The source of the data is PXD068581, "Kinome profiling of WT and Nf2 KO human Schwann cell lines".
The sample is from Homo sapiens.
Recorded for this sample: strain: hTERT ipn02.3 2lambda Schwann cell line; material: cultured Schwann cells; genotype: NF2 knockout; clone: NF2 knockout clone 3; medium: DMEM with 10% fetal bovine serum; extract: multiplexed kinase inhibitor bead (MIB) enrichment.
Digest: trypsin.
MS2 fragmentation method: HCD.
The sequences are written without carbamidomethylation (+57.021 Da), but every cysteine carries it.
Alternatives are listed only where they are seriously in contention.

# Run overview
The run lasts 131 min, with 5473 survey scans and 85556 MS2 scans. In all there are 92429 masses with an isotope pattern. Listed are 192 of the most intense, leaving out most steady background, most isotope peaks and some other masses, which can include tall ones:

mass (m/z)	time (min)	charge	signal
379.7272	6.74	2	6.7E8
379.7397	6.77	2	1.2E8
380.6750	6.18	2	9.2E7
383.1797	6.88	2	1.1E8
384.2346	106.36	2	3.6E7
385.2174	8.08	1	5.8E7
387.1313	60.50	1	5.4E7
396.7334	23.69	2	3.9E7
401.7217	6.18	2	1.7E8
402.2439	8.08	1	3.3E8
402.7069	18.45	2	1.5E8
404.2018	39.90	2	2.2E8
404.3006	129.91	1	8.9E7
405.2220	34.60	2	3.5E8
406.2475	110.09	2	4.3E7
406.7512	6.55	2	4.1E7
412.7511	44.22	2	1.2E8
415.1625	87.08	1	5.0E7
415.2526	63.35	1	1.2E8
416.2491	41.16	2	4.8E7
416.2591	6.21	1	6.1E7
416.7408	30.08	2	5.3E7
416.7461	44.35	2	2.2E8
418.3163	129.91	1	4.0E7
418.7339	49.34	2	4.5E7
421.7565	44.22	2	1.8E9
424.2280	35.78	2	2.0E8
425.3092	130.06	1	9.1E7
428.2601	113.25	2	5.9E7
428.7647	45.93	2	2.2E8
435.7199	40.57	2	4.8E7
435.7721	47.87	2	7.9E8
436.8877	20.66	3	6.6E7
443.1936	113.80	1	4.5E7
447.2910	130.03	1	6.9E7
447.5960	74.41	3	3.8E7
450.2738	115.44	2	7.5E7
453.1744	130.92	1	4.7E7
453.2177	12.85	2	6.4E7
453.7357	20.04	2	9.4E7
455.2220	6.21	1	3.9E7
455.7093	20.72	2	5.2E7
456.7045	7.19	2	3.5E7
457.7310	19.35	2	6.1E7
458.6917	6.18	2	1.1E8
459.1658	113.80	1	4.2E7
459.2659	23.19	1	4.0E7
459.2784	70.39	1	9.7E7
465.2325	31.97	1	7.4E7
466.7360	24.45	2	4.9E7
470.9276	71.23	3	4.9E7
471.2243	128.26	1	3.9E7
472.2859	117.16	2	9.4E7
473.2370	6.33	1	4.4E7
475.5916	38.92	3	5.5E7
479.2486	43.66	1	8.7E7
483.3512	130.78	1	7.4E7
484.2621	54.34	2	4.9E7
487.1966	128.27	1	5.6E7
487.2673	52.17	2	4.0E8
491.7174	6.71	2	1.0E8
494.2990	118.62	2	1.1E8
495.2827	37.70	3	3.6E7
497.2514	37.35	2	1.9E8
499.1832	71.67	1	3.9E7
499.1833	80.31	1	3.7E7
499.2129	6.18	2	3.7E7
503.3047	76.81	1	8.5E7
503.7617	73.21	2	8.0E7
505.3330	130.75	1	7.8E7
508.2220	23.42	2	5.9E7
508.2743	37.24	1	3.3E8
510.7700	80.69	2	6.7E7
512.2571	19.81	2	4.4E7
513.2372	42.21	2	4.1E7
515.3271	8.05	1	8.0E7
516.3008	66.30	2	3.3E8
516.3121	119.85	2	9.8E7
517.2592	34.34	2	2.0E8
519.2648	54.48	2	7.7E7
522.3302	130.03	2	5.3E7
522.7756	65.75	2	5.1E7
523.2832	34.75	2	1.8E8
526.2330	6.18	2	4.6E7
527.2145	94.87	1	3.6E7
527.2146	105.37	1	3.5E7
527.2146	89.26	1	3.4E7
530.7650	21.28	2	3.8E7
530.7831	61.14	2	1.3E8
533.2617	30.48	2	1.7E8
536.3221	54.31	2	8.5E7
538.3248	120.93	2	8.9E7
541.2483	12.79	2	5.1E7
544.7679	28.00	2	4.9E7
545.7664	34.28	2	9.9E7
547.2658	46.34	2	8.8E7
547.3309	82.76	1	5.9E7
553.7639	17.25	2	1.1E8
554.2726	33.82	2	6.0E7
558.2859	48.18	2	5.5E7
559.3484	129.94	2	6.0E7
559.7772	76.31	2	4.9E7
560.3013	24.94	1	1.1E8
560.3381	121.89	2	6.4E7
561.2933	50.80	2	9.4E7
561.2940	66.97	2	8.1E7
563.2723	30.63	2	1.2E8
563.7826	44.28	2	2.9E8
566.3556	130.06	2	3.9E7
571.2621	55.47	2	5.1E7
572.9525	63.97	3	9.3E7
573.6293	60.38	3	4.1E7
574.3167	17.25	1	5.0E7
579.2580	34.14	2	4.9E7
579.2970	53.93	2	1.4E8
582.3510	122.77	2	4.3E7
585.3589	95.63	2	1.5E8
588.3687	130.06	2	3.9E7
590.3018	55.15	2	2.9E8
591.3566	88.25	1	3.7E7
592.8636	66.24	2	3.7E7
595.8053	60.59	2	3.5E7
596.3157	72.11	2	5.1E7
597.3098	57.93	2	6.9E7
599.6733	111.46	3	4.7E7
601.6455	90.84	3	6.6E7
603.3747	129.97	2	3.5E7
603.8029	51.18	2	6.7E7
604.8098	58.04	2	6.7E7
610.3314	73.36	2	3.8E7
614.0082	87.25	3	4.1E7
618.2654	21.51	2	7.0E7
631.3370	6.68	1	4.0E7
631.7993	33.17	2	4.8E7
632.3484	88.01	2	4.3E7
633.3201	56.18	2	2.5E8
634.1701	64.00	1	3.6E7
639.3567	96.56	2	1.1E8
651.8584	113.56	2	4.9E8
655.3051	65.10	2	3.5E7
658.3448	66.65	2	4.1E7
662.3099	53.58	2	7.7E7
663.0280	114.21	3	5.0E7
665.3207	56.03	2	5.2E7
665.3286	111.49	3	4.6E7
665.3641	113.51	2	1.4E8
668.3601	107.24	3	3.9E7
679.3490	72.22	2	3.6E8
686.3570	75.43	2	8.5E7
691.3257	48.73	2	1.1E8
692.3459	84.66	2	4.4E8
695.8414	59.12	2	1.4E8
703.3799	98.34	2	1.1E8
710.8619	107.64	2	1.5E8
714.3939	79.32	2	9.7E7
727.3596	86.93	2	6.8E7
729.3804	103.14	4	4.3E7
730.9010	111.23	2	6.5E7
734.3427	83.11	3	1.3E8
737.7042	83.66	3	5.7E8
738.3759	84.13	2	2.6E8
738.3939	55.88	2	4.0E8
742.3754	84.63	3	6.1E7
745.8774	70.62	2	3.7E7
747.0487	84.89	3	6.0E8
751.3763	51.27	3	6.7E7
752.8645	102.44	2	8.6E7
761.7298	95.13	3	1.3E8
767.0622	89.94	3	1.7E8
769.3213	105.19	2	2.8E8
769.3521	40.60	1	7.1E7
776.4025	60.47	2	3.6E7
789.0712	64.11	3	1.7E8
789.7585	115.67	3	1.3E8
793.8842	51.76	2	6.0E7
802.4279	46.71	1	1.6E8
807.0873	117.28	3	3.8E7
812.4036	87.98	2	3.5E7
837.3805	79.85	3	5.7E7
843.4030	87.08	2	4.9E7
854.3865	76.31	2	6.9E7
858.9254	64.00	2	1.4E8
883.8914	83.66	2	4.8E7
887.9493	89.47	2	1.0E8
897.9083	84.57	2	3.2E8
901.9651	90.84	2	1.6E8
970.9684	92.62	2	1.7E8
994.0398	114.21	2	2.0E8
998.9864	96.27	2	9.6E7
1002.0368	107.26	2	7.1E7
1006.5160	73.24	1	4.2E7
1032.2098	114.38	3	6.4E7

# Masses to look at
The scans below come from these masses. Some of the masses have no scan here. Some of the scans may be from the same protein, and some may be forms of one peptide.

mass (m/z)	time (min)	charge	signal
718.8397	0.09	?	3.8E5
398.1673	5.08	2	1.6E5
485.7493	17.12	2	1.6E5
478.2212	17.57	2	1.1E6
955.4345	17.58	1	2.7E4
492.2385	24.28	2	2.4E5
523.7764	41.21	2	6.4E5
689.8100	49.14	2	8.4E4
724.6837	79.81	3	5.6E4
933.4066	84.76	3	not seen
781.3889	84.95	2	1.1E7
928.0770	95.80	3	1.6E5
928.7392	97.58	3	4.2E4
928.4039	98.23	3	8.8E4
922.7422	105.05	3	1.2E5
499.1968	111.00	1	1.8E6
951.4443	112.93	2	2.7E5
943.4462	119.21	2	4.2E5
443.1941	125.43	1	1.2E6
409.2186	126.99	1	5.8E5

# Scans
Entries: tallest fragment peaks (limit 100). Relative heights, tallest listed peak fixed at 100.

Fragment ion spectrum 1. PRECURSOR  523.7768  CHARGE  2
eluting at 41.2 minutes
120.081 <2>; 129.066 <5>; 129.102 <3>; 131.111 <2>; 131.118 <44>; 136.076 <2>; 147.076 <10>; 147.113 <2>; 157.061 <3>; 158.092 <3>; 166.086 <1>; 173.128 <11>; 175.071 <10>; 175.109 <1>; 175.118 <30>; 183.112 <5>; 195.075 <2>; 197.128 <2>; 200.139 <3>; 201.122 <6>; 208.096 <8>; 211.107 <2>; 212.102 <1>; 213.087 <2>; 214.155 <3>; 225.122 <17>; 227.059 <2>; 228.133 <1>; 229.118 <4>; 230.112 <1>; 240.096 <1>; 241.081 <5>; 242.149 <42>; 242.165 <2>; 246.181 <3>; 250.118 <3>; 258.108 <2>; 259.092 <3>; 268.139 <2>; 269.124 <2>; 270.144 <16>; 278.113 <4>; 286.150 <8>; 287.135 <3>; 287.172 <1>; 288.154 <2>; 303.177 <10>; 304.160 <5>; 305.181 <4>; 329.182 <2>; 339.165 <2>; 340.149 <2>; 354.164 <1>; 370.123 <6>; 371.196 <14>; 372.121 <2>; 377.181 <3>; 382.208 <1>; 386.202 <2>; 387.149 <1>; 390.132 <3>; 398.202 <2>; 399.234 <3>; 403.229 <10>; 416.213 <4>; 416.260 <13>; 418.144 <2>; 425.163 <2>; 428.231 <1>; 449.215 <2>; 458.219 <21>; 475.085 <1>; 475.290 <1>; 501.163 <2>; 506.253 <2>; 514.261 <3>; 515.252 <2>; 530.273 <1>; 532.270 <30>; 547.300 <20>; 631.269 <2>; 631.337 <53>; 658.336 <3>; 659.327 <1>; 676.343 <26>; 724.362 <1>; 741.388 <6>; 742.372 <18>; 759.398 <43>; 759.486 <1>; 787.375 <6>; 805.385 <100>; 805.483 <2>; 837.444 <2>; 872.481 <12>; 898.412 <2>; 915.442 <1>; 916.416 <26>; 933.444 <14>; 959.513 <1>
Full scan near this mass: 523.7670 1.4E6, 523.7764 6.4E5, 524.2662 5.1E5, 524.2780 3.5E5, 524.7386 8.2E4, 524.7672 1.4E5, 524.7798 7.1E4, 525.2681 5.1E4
Rank 1: SSLQVEVER (confidence 99%)
Protein: Serine/threonine-protein kinase Nek9 (NEK9, Q8TD19)
Fragment annotation:
175.118  y1 +R
304.160  y2 +E
403.229  y3 +V
532.270  y4 +E
631.337  y5 +V
759.398  y6 +Q
872.481  y7 +L
959.513  y8 +S
175.071  b2 +SS
288.154  b3 +L
416.213  b4 +Q
158.092  y1-NH3
286.150  y2-H2O
287.135  y2-NH3
386.202  y3-NH3
514.261  y4-H2O
741.388  y6-H2O
742.372  y6-NH3
371.196  y6-H2O^2
428.231  y7-NH3^2
157.061  b2-H2O
270.144  b3-H2O
398.202  b4-H2O
147.076  a2
329.182  int. SLQ

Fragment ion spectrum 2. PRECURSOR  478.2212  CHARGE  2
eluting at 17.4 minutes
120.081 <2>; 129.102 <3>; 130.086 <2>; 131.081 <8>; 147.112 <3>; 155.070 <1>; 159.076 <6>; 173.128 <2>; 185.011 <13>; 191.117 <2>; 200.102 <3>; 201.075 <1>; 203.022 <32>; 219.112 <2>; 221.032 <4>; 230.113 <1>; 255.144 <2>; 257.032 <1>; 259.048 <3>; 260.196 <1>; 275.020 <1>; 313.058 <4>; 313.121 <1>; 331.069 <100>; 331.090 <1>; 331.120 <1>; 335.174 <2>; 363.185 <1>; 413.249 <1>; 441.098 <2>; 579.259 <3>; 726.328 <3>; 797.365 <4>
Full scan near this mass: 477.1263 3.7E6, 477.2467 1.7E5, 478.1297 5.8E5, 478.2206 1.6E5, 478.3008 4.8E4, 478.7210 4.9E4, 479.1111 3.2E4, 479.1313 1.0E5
Rank 1: SAAFSESEK (confidence 90%)
Protein: Serine/threonine-protein kinase Nek9 (NEK9, Q8TD19)
Fragment annotation:
147.112  y1 +K
363.185  y3 +SE
579.259  y5 +SE
726.328  y6 +F
797.365  y7 +A
159.076  b2 +SA
230.113  b3 +A
129.102  y1-H2O
130.086  y1-NH3
131.081  a2
120.081  imm F

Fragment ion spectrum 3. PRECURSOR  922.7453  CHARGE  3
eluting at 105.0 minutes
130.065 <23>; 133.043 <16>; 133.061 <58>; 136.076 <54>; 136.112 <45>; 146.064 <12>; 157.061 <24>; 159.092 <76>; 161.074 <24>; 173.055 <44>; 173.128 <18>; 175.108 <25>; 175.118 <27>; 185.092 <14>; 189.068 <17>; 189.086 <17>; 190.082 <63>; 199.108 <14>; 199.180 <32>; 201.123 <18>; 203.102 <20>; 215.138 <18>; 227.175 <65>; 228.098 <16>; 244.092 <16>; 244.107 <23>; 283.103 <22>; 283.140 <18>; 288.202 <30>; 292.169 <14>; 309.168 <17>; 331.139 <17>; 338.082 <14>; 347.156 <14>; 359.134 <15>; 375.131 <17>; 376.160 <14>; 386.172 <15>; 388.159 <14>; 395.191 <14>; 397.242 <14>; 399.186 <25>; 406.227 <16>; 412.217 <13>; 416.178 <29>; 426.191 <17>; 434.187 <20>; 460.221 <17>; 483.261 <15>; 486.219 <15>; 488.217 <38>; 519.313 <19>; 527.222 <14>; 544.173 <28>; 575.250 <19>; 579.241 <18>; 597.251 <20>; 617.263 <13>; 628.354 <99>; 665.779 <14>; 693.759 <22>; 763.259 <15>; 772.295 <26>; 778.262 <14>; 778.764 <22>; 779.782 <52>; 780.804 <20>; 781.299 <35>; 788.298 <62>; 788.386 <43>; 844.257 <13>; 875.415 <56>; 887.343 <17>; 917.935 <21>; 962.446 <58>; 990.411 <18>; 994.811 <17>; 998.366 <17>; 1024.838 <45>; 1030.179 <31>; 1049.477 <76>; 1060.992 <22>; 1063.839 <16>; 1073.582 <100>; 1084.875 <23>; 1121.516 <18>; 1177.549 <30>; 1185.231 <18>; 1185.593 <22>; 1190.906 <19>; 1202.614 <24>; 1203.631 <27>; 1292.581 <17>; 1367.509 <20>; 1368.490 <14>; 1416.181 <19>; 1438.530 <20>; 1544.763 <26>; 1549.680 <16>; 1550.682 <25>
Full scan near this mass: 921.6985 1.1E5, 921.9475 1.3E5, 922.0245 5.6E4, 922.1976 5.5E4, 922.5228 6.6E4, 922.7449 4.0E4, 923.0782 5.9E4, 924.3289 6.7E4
Rank 1: GMEGLISPTEAMGNSNGASSSCPGWLR (confidence 90%)
Protein: Serine/threonine-protein kinase Nek9 (NEK9, Q8TD19)
Fragment annotation:
175.118  y1 +R
288.202  y2 +L
628.354  y5 +PGW
788.386  y6 +C
875.415  y7 +S
962.446  y8 +S
1049.477  y9 +S
1177.549  y11 +GA
1549.680  y15
189.068  b2 +GM
375.131  b4 +EG
488.217  b5 +L
161.074  a2
460.221  a5
399.186  int. PTEA
133.043  imm C(cam)
159.092  imm W
1550.682  y15 iso1

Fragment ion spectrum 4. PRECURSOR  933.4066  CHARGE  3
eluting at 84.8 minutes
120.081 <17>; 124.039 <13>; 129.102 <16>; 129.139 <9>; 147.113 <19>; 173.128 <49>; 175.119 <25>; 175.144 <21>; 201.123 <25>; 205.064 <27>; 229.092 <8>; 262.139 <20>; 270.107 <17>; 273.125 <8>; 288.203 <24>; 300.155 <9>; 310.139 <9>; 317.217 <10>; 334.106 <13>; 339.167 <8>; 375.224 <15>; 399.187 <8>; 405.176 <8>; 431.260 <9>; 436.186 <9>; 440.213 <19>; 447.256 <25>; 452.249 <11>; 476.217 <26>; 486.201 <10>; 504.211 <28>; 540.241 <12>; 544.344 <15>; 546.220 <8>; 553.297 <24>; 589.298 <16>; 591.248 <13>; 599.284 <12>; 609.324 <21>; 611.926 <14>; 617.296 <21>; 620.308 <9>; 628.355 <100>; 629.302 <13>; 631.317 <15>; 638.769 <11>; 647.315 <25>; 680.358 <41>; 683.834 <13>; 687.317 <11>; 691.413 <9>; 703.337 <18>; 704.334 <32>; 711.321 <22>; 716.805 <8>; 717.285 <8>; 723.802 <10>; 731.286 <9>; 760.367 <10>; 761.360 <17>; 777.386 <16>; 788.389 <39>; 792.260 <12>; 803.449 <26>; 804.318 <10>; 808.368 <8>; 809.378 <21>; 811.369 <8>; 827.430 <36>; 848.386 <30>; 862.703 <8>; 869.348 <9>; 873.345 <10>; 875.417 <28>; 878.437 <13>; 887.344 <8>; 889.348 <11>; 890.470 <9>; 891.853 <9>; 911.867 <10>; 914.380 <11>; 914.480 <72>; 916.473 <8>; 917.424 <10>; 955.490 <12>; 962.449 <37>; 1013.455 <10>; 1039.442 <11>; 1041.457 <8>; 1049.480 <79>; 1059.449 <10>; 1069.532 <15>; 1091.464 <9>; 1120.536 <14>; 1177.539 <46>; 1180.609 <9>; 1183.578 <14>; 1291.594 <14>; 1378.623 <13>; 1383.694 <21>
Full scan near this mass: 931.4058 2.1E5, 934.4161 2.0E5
Compared with scan 3, this peptide measures about 31.98 Da heavier. Shared peaks include that scan's y1, y2, y5, y6, y7, y8, y9 and y11.
Rank 1: GM(ox)EGLISPTEAM(ox)GNSNGASSSCPGWLR (confidence 99%)
Protein: Serine/threonine-protein kinase Nek9 (NEK9, Q8TD19)
Fragment annotation:
175.119  y1 +R
288.203  y2 +L
628.355  y5 +PGW
788.389  y6 +C
875.417  y7 +S
962.449  y8 +S
1049.480  y9 +S
1177.539  y11 +GA
1291.594  y12 +N
1378.623  y13 +S
1091.464  y21^2
205.064  b2 +GM(ox)
334.106  b3 +E
504.211  b5 +GL
617.296  b6 +I
1039.442  y20-NH3^2
270.107  b3-CH4SO
440.213  b5-CH4SO
486.201  b5-H2O
553.297  b6-CH4SO
599.284  b6-H2O
1013.455  b10-H2O
476.217  a5
589.298  a6
300.155  int. EGL
399.187  int. PTEA
546.220  int. PTEAM(ox)

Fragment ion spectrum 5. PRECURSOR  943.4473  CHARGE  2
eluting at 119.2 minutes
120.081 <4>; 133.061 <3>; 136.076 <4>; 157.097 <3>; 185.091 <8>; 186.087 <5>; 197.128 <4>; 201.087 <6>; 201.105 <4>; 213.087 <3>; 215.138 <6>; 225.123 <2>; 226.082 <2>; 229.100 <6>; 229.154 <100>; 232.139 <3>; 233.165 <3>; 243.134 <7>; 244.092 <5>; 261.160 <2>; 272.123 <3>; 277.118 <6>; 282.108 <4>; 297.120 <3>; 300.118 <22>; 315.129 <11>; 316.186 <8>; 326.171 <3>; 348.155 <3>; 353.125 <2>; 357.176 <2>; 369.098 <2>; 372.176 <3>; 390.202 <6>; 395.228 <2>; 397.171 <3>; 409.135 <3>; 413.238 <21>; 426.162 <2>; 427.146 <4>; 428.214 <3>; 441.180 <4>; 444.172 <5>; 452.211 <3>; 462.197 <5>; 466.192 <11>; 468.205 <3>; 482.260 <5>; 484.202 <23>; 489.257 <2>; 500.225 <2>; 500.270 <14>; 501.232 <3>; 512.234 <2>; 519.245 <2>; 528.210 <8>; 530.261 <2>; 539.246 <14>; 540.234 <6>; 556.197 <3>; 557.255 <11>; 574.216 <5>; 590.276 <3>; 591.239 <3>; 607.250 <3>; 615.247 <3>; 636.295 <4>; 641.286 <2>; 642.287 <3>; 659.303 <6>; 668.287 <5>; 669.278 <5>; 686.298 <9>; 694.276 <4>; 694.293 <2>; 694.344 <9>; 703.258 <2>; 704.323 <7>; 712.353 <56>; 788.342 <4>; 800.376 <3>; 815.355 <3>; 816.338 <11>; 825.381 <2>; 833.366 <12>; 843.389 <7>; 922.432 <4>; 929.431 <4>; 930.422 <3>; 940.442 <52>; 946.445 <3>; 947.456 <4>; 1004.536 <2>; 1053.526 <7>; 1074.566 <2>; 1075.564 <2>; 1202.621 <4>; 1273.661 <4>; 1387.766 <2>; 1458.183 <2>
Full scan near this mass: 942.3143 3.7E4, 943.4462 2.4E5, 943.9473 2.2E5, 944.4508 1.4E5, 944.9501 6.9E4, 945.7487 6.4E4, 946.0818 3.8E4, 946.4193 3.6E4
Rank 1: ELENAEFIPMPDSPSPL (confidence 99%)
Protein: Serine/threonine-protein kinase Nek9 (NEK9, Q8TD19)
Fragment annotation:
229.154  y2 +PL
316.186  y3 +S
413.238  y4 +P
500.270  y5 +S
712.353  y7 +PD
843.389  y8 +M
940.442  y9 +P
1053.526  y10 +I
243.134  b2 +EL
372.176  b3 +E
557.255  b5 +NA
686.298  b6 +E
833.366  b7 +F
946.445  b8 +I
395.228  y4-H2O
482.260  y5-H2O
694.344  y7-H2O
825.381  y8-H2O
922.432  y9-H2O
225.123  b2-H2O
468.205  b4-H2O
539.246  b5-H2O
540.234  b5-NH3
668.287  b6-H2O
815.355  b7-H2O
816.338  b7-NH3
929.431  b8-NH3
215.138  a2
157.097  int. SP-CO
185.091  int. SP
186.087  int. NA
201.087  int. AE
201.105  int. PM-CO
213.087  int. PD
226.082  int. EN-H2O
229.100  int. PM
233.165  int. FI-CO
244.092  int. EN
261.160  int. FI
272.123  int. SPS
277.118  int. EF
282.108  int. PDS-H2O
297.120  int. ENA-H2O
300.118  int. PDS
315.129  int. ENA
348.155  int. AEF
357.176  int. LEN
390.202  int. EFI
397.171  int. PDSP
428.214  int. LENA
441.180  int. PMPD
444.172  int. ENAE
462.197  int. NAEF
484.202  int. PDSPS
528.210  int. PMPDS
120.081  imm F
947.456  b8 iso1

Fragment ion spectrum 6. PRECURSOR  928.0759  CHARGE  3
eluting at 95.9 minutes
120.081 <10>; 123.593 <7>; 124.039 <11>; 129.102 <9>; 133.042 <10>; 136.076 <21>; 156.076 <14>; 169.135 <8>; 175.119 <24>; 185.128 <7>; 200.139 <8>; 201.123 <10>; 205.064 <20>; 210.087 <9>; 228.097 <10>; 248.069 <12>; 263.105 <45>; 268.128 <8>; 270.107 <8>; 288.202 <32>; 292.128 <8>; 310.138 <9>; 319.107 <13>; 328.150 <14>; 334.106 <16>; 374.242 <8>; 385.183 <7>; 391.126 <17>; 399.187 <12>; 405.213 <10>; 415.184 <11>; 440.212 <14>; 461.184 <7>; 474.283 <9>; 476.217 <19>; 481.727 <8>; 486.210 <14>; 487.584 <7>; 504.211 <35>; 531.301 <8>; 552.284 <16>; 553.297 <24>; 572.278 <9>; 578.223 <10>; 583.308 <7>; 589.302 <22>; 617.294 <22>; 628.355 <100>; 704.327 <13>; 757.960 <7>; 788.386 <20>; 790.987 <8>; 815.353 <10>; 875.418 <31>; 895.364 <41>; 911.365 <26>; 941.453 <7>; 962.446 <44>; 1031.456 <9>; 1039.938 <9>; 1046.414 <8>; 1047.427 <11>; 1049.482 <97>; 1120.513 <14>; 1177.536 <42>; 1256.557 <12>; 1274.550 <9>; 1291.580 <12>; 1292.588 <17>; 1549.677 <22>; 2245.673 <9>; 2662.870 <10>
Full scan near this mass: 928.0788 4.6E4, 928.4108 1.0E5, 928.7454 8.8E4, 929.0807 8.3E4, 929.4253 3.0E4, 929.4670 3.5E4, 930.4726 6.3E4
Against scan 4, this peptide measures about 15.99 Da lighter. The peaks in common include that scan's y2, y5, y6, y7, y8, y9, y11 and y12.
Rank 1: GM(ox)EGLISPTEAMGNSNGASSSCPGWLR (confidence 99%)
Protein: Serine/threonine-protein kinase Nek9 (NEK9, Q8TD19)
Fragment annotation:
175.119  y1 +R
288.202  y2 +L
474.283  y3 +W
531.301  y4 +G
628.355  y5 +P
788.386  y6 +C
875.418  y7 +S
962.446  y8 +S
481.727  y8^2
1049.482  y9 +S
1120.513  y10 +A
1177.536  y11 +G
1291.580  y12 +N
1549.677  y15 +GNS
205.064  b2 +GM(ox)
334.106  b3 +E
391.126  b4 +G
504.211  b5 +L
617.294  b6 +I
704.327  b7 +S
1274.550  y12-NH3
270.107  b3-CH4SO
440.212  b5-CH4SO
553.297  b6-CH4SO
476.217  a5
589.302  a6
201.123  int. IS
248.069  int. SC
310.138  int. PTE-H2O
328.150  int. PTE
399.187  int. PTEA
415.184  int. SPTE
133.042  imm C(cam)
1292.588  y12 iso1

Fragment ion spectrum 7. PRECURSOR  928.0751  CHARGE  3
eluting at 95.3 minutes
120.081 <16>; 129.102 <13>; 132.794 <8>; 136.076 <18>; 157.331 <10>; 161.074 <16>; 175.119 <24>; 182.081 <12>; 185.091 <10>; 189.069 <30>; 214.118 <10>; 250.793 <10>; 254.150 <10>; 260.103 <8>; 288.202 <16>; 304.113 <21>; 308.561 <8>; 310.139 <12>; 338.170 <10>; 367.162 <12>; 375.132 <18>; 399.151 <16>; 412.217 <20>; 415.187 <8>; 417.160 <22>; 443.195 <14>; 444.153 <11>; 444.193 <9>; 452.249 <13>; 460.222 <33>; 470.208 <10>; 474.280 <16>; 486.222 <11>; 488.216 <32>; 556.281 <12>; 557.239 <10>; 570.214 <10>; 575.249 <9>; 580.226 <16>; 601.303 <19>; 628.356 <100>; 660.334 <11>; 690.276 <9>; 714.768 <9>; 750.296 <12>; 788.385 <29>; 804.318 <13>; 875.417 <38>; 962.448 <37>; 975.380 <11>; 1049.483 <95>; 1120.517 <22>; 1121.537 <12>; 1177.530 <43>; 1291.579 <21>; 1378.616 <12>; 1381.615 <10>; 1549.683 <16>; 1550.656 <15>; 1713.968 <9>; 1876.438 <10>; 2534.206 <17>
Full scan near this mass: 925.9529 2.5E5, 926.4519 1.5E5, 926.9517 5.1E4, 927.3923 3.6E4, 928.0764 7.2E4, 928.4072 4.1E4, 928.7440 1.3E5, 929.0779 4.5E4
Same precursor as scan 6. A modification may sit on another residue here, which would move the fragments between the two sites. Recurring here: that scan's y6, y7, y8, y9, y10, y11, y12 and y15.
Rank 1: GMEGLISPTEAM(ox)GNSNGASSSCPGWLR (confidence 99%)
Protein: Serine/threonine-protein kinase Nek9 (NEK9, Q8TD19)
Fragment annotation:
175.119  y1 +R
288.202  y2 +L
474.280  y3 +W
628.356  y5 +PG
788.385  y6 +C
875.417  y7 +S
962.448  y8 +S
1049.483  y9 +S
1120.517  y10 +A
1177.530  y11 +G
1291.579  y12 +N
1378.616  y13 +S
1549.683  y15 +GN
189.069  b2 +GM
375.132  b4 +EG
488.216  b5 +L
601.303  b6 +I
470.208  b5-H2O
161.074  a2
460.222  a5
185.091  int. SP

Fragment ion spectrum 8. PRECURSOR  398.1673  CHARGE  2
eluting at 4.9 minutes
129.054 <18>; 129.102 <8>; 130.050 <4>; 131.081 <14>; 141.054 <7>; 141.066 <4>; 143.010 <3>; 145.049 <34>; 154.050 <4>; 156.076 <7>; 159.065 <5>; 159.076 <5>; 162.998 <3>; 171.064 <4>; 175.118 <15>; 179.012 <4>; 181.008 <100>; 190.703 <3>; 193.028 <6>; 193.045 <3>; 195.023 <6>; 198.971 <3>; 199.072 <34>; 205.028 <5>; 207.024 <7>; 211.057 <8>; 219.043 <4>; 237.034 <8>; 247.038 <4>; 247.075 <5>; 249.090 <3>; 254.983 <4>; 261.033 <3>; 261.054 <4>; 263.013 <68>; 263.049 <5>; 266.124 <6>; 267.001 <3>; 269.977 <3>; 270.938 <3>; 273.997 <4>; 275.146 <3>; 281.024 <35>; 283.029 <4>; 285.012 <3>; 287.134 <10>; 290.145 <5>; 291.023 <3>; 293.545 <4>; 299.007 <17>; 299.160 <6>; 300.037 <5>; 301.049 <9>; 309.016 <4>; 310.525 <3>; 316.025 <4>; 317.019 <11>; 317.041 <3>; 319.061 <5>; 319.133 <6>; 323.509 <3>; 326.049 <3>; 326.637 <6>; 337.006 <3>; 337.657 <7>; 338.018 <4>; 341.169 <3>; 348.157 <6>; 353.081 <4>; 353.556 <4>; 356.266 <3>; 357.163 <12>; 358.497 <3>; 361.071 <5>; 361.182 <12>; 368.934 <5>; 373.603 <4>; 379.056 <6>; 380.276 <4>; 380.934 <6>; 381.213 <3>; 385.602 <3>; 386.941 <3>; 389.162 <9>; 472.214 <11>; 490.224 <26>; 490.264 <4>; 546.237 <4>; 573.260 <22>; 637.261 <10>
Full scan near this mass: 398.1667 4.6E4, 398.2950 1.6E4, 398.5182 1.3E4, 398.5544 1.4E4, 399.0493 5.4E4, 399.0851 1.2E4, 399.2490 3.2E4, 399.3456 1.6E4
Rank 1: GTM(ox)EADR (confidence 99%)
Protein: Serine/threonine-protein kinase Nek9 (NEK9, Q8TD19)
Fragment annotation:
175.118  y1 +R
290.145  y2 +D
361.182  y3 +A
490.224  y4 +E
637.261  y5 +M(ox)
319.133  y5^2
159.076  b2 +GT
472.214  y4-H2O
573.260  y5-CH4SO
287.134  y5-CH4SO^2
141.066  b2-H2O
131.081  a2
389.162  prec-H2O^2

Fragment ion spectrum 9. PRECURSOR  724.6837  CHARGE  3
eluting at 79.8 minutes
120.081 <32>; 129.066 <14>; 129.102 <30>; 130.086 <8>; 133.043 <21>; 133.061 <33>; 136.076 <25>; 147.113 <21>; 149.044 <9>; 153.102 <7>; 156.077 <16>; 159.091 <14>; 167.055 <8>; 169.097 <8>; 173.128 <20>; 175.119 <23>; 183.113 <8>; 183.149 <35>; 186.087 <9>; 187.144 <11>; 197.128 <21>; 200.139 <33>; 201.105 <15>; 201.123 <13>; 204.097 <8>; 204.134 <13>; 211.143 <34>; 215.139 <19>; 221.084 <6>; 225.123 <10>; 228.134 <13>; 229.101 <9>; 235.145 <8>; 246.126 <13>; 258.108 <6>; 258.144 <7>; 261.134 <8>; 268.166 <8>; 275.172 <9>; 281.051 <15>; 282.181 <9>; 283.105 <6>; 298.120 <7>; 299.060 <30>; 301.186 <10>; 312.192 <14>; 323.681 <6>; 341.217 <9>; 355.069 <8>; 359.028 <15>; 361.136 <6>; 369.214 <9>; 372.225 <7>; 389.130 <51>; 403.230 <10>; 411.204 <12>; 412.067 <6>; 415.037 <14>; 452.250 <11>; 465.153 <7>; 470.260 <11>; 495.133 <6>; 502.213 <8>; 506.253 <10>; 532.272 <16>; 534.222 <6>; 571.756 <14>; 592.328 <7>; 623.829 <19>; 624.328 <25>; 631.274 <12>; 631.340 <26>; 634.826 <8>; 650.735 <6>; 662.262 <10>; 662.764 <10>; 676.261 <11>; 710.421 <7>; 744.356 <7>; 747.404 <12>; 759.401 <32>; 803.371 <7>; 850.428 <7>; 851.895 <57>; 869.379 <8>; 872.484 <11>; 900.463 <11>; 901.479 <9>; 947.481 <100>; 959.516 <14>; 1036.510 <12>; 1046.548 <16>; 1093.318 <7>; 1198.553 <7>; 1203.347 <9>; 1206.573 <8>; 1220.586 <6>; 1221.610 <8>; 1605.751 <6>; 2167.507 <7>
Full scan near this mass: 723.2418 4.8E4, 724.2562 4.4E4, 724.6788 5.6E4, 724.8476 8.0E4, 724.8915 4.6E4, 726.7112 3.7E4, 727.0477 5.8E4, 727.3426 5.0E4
Compared with scan 1, this peptide measures about 1125.49 Da heavier. The peaks in common include that scan's y1, y3, y4, y5, y6, y7 and y8.
Rank 1: GTPLTPPACACSSLQVEVER (confidence 99%)
Protein: Serine/threonine-protein kinase Nek9 (NEK9, Q8TD19)
Fragment annotation:
175.119  y1 +R
403.230  y3 +VE
532.272  y4 +E
631.340  y5 +V
759.401  y6 +Q
872.484  y7 +L
959.516  y8 +S
1046.548  y9 +S
1206.573  y10 +C
803.371  y14^2
851.895  y15^2 +P
369.214  b4
470.260  b5 +T
452.250  b5-H2O
228.134  a3
341.217  a4
133.043  imm C(cam)

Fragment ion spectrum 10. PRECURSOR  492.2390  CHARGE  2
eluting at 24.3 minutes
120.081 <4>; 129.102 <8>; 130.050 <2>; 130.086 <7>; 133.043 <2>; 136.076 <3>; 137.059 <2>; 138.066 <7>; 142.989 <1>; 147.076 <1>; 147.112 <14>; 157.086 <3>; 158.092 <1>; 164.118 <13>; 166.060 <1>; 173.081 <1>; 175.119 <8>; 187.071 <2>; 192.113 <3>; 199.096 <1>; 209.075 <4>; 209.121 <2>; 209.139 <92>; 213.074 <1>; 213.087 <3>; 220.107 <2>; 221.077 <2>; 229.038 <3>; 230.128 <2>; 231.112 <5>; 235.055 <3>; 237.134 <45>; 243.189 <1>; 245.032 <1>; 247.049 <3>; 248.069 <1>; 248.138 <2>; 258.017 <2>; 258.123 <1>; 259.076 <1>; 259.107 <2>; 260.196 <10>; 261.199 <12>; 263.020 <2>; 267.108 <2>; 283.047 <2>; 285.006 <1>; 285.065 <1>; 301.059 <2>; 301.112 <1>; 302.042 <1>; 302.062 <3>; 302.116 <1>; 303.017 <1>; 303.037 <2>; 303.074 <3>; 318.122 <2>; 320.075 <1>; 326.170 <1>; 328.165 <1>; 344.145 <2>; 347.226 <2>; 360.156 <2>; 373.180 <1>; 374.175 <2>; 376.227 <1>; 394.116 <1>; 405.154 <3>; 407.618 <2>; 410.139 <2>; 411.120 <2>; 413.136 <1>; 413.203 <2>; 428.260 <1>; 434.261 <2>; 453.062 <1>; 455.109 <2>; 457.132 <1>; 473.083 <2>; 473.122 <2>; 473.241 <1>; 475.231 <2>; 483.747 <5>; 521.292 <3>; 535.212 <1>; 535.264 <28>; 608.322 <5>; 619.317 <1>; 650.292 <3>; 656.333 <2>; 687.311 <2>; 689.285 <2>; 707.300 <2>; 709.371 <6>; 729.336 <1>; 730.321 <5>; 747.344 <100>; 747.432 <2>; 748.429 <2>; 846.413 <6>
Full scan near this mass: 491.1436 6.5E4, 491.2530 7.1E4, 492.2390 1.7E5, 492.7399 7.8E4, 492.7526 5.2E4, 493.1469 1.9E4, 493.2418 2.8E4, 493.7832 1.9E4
Rank 1: HVPDLSCR (confidence 99%)
Protein: Serine/threonine-protein kinase Nek9 (NEK9, Q8TD19)
Fragment annotation:
175.119  y1 +R
535.264  y4 +LSC
650.292  y5 +D
747.344  y6 +P
374.175  y6^2
846.413  y7 +V
237.134  b2 +HV
158.092  y1-NH3
318.122  y2-NH3
405.154  y3-NH3
729.336  y6-H2O
730.321  y6-NH3
209.139  a2
213.087  int. PD
248.069  int. SC
326.170  int. PDL
413.203  int. PDLS
133.043  imm C(cam)

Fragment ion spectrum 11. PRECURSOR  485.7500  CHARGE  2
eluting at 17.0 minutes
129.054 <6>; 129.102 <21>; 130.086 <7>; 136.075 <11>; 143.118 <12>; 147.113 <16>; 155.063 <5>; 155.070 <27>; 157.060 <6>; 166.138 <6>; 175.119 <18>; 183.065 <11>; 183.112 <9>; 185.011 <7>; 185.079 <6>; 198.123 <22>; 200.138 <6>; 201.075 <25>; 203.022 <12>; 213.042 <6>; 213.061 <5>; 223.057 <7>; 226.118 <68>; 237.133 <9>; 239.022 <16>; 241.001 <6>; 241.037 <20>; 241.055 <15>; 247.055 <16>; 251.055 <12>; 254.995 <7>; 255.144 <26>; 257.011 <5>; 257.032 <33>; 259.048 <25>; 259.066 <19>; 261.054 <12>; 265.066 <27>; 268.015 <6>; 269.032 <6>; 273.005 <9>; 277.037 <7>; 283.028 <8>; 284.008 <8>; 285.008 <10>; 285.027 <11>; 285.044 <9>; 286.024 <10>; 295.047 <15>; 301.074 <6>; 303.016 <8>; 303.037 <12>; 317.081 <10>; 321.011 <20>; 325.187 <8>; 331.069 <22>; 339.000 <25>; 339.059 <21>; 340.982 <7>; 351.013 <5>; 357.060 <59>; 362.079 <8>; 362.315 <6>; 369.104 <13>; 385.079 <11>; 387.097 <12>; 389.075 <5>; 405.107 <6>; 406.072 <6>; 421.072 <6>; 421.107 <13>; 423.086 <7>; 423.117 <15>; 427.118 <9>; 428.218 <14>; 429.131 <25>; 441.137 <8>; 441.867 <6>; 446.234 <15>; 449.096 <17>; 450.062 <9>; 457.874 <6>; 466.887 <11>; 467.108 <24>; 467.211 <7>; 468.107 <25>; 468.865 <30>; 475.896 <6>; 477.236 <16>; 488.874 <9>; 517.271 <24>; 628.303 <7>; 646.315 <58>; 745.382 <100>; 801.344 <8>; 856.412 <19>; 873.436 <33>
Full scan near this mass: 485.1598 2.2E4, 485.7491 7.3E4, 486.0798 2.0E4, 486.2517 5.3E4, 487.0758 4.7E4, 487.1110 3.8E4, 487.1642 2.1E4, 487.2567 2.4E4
Rank 1: PQVEASSPR (confidence 99%)
Protein: Serine/threonine-protein kinase Nek9 (NEK9, Q8TD19)
Fragment annotation:
175.119  y1 +R
446.234  y4 +SSP
517.271  y5 +A
646.315  y6 +E
745.382  y7 +V
873.436  y8 +Q
226.118  b2 +PQ
325.187  b3 +V
255.144  y2-NH3
628.303  y6-H2O
856.412  y8-NH3
198.123  a2
477.236  prec-NH3^2

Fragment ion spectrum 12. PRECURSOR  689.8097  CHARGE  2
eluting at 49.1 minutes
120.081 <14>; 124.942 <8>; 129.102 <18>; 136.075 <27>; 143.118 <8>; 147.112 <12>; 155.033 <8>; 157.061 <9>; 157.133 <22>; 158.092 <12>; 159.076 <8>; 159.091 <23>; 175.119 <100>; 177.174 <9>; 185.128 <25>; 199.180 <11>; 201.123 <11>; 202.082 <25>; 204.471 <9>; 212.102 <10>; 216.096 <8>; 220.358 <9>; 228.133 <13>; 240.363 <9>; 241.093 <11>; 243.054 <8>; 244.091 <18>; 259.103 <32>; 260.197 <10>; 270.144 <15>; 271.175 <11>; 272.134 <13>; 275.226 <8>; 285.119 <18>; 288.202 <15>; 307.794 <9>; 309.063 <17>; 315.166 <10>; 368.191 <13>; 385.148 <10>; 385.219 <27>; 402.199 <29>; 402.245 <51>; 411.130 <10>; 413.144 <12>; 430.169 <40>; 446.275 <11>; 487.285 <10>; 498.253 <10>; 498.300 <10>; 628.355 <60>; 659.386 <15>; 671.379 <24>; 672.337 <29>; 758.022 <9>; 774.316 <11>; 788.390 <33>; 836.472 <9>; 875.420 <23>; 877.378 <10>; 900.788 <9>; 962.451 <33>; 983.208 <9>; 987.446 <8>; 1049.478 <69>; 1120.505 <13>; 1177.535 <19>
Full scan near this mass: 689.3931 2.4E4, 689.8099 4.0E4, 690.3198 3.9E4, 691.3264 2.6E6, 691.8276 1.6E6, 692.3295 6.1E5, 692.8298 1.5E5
Against scan 3, this peptide measures about 1387.61 Da lighter. The peaks in common include scan 3's y1, y2, y5, y6, y7, y8, y9 and y11.
Rank 1: SNGASSSCPGWLR (confidence 99%)
Protein: Serine/threonine-protein kinase Nek9 (NEK9, Q8TD19)
Fragment annotation:
175.119  y1 +R
288.202  y2 +L
628.355  y5 +PGW
788.390  y6 +C
875.420  y7 +S
962.451  y8 +S
1049.478  y9 +S
1120.505  y10 +A
1177.535  y11 +G
202.082  b2 +SN
259.103  b3 +G
158.092  y1-NH3
271.175  y2-NH3
241.093  b3-H2O
216.096  int. GAS
159.091  imm W

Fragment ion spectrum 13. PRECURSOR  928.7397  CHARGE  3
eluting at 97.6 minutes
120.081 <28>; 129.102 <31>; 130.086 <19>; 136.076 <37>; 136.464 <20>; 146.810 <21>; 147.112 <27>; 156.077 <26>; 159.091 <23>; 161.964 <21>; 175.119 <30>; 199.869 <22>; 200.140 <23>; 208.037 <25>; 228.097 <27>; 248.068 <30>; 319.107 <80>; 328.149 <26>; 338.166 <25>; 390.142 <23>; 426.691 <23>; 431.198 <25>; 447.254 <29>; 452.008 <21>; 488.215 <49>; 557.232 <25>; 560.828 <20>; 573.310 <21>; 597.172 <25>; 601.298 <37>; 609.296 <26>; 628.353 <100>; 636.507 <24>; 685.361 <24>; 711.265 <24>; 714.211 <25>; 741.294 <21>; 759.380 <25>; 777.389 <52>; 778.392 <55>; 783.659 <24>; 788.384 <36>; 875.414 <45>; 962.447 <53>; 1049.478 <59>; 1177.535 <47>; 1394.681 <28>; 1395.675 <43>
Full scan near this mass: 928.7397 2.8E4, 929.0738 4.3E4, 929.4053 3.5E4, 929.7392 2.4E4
Rank 1: GMEGLISPTEAM(ox)GNSN(deam)GASSSCPGWLR picked at isotope +1 (confidence 75%); or GMEGLISPTEAM(ox)GN(deam)SNGASSSCPGWLR picked at isotope +1 (confidence 10%)
Protein: Serine/threonine-protein kinase Nek9 (NEK9, Q8TD19)
Fragment annotation, taking the likeliest candidate:
175.119  y1 +R
628.353  y5
788.384  y6 +C
875.414  y7 +S
962.447  y8 +S
1049.478  y9 +S
1177.535  y11 +GA
488.215  b5
601.298  b6 +I
319.107  int. M(ox)GN
328.149  int. PTE
390.142  int. AM(ox)GN
159.091  imm W

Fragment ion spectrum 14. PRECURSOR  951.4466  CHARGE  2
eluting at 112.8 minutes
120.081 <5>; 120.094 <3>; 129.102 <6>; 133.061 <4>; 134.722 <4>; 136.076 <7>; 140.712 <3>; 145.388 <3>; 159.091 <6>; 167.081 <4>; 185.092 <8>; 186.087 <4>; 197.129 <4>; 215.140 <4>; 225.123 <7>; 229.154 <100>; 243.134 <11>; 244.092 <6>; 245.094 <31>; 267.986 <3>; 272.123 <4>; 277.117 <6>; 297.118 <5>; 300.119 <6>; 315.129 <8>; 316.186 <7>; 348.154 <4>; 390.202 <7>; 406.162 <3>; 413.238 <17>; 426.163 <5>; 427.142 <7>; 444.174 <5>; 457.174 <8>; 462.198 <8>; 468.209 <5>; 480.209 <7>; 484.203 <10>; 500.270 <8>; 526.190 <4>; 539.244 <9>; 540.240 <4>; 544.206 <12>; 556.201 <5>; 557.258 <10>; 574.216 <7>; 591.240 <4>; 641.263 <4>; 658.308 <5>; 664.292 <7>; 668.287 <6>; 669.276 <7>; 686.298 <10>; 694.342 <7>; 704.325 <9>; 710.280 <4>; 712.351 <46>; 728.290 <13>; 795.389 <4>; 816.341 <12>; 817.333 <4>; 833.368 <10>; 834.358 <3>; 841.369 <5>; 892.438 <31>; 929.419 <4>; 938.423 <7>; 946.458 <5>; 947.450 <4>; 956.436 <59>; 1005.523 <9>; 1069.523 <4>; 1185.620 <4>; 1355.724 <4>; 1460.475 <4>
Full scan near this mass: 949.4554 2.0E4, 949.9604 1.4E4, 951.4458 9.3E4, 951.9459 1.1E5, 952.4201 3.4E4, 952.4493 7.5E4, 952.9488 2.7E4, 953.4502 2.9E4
Relative to scan 5, the neutral mass is about 16.00 Da heavier. Recurring here: that scan's b6, b7, b8, y2, y3, y4, y5 and y7. Moved by the same mass: scan 5's y9 to 956.436, y10 to 1069.523.
Rank 1: ELENAEFIPM(ox)PDSPSPL (confidence 99%)
Protein: Serine/threonine-protein kinase Nek9 (NEK9, Q8TD19)
Fragment annotation:
229.154  y2 +PL
316.186  y3 +S
413.238  y4 +P
500.270  y5 +S
712.351  y7 +PD
956.436  y9 +PM(ox)
1069.523  y10 +I
243.134  b2 +EL
557.258  b5 +ENA
686.298  b6 +E
833.368  b7 +F
946.458  b8 +I
694.342  y7-H2O
795.389  y8-CH4SO
841.369  y8-H2O
892.438  y9-CH4SO
938.423  y9-H2O
1005.523  y10-CH4SO
225.123  b2-H2O
468.209  b4-H2O
539.244  b5-H2O
668.287  b6-H2O
669.276  b6-NH3
816.341  b7-NH3
929.419  b8-NH3
215.140  a2
167.081  int. SP-H2O
185.092  int. SP
186.087  int. NA
244.092  int. EN
245.094  int. PM(ox)
272.123  int. SPS
277.117  int. EF
297.118  int. ENA-H2O
300.119  int. PDS
315.129  int. ENA
348.154  int. AEF
390.202  int. EFI
444.174  int. ENAE
457.174  int. PM(ox)PD
462.198  int. NAEF
484.203  int. PDSPS
544.206  int. PM(ox)PDS
641.263  int. PM(ox)PDSP
120.081  imm F

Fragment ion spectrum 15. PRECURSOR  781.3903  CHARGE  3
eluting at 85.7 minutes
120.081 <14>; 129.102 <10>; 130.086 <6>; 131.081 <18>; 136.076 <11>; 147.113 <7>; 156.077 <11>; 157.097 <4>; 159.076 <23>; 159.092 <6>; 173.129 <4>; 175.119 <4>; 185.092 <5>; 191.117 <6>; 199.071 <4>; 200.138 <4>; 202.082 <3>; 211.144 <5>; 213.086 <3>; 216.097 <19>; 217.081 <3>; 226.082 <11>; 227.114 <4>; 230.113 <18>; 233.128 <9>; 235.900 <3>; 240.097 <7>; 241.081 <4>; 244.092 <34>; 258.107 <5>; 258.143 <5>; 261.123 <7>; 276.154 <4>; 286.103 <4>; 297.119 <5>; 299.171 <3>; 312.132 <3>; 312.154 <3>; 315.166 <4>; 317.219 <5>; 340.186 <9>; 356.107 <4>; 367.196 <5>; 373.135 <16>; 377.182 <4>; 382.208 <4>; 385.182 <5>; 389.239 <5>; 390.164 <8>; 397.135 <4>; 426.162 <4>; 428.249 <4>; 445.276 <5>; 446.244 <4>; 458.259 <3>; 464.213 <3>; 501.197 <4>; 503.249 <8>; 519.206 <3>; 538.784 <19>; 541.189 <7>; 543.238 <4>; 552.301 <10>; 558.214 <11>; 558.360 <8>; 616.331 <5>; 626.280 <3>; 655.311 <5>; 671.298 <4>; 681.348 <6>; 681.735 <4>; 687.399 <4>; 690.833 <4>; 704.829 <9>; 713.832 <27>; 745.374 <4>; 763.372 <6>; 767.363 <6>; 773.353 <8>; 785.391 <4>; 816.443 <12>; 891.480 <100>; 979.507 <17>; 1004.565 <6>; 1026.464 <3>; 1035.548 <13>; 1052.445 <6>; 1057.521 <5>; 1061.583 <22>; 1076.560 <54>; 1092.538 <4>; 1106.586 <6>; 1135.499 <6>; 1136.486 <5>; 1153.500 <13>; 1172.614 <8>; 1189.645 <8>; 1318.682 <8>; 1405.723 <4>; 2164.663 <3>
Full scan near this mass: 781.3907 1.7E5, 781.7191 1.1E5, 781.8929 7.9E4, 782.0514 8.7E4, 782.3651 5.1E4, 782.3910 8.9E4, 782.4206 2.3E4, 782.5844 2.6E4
Compared with scan 2, this peptide measures about 1386.72 Da heavier. The peaks in common include that scan's b2, b3 and y1.
Rank 1: SAAFSESEKDTLPYEELQGLK (confidence 90%)
Protein: Serine/threonine-protein kinase Nek9 (NEK9, Q8TD19)
Fragment annotation:
147.113  y1 +K
317.219  y3 +GL
445.276  y4 +Q
558.360  y5 +L
687.399  y6 +E
816.443  y7 +E
979.507  y8 +Y
1076.560  y9 +P
538.784  y9^2
1189.645  y10 +L
1405.723  y12 +DT
1092.538  y19^2
159.076  b2 +SA
230.113  b3 +A
377.182  b4 +F
464.213  b5 +S
1052.445  b10
1153.500  b11 +T
129.102  y1-H2O
130.086  y1-NH3
428.249  y4-NH3
1172.614  y10-NH3
1135.499  b11-H2O
131.081  a2
299.171  int. LQG
390.164  int. PYE
458.259  int. KDTL
503.249  int. LPYE
519.206  int. PYEE
120.081  imm F
136.076  imm Y

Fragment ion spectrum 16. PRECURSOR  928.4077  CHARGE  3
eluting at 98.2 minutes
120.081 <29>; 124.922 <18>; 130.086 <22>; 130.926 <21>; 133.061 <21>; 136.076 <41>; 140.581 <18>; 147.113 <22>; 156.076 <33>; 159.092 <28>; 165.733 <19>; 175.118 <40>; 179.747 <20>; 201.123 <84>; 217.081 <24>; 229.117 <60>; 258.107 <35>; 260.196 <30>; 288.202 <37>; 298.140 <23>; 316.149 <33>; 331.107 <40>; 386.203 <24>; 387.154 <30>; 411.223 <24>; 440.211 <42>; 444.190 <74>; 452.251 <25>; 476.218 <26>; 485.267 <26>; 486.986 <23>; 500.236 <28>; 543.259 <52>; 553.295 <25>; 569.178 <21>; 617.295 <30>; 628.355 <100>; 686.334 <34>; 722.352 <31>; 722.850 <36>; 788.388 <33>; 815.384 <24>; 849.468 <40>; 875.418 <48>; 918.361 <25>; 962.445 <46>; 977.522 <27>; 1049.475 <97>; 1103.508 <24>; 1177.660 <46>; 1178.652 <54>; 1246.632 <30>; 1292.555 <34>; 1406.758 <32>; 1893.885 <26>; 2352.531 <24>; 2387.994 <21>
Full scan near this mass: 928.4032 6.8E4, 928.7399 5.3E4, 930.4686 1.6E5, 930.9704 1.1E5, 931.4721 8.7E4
Compared with scan 6, the neutral mass is about 1.00 Da heavier. Recurring here: scan 6's b6, y1, y2, y5, y6, y7, y8 and y9. Shifted by that mass: that scan's y12 to 1292.555.
Rank 1: GM(ox)EGLISPTEAMGNSN(deam)GASSSCPGWLR (confidence 80%); or GM(ox)EGLISPTEAMGNSNGASSSCPGWLR picked at isotope +1 (confidence 5%)
Protein: Serine/threonine-protein kinase Nek9 (NEK9, Q8TD19)
Fragment annotation, taking the likeliest candidate:
175.118  y1 +R
288.202  y2 +L
628.355  y5 +PGW
788.388  y6 +C
875.418  y7 +S
962.445  y8 +S
1049.475  y9 +S
1292.555  y12 +N(deam)GA
617.295  b6
440.211  b5-CH4SO
553.295  b6-CH4SO
159.092  imm W

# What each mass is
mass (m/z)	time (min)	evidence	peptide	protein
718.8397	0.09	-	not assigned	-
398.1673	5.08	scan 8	GTM(ox)EADR	NEK9
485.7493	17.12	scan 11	PQVEASSPR	NEK9
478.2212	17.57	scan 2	SAAFSESEK	NEK9
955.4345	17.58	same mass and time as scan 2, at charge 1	SAAFSESEK	NEK9
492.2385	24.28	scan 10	HVPDLSCR	NEK9
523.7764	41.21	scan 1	SSLQVEVER	NEK9
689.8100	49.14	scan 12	SNGASSSCPGWLR	NEK9
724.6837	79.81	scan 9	GTPLTPPACACSSLQVEVER	NEK9
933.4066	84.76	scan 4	GM(ox)EGLISPTEAM(ox)GNSNGASSSCPGWLR	NEK9
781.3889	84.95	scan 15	SAAFSESEKDTLPYEELQGLK	NEK9
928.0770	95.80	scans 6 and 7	GM(ox)EGLISPTEAMGNSNGASSSCPGWLR	NEK9
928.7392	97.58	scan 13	GMEGLISPTEAM(ox)GNSN(deam)GASSSCPGWLR picked at isotope +1 (uncertain)	NEK9
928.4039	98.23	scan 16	GM(ox)EGLISPTEAMGNSN(deam)GASSSCPGWLR (uncertain)	NEK9
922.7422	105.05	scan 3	GMEGLISPTEAMGNSNGASSSCPGWLR	NEK9
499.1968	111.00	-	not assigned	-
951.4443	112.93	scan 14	ELENAEFIPM(ox)PDSPSPL	NEK9
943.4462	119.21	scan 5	ELENAEFIPMPDSPSPL	NEK9
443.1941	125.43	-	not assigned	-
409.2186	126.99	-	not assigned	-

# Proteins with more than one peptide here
- Scans 1, 2, 3, 4, 5, 6, 7, 8, 9, 10, 11, 12, 13, 14, 15 and 16: 10 peptides of Serine/threonine-protein kinase Nek9 (NEK9, Q8TD19). These scans cover residues 709-716, 780-813, 815-852, 863-871 and 882-901 of its 979 residues.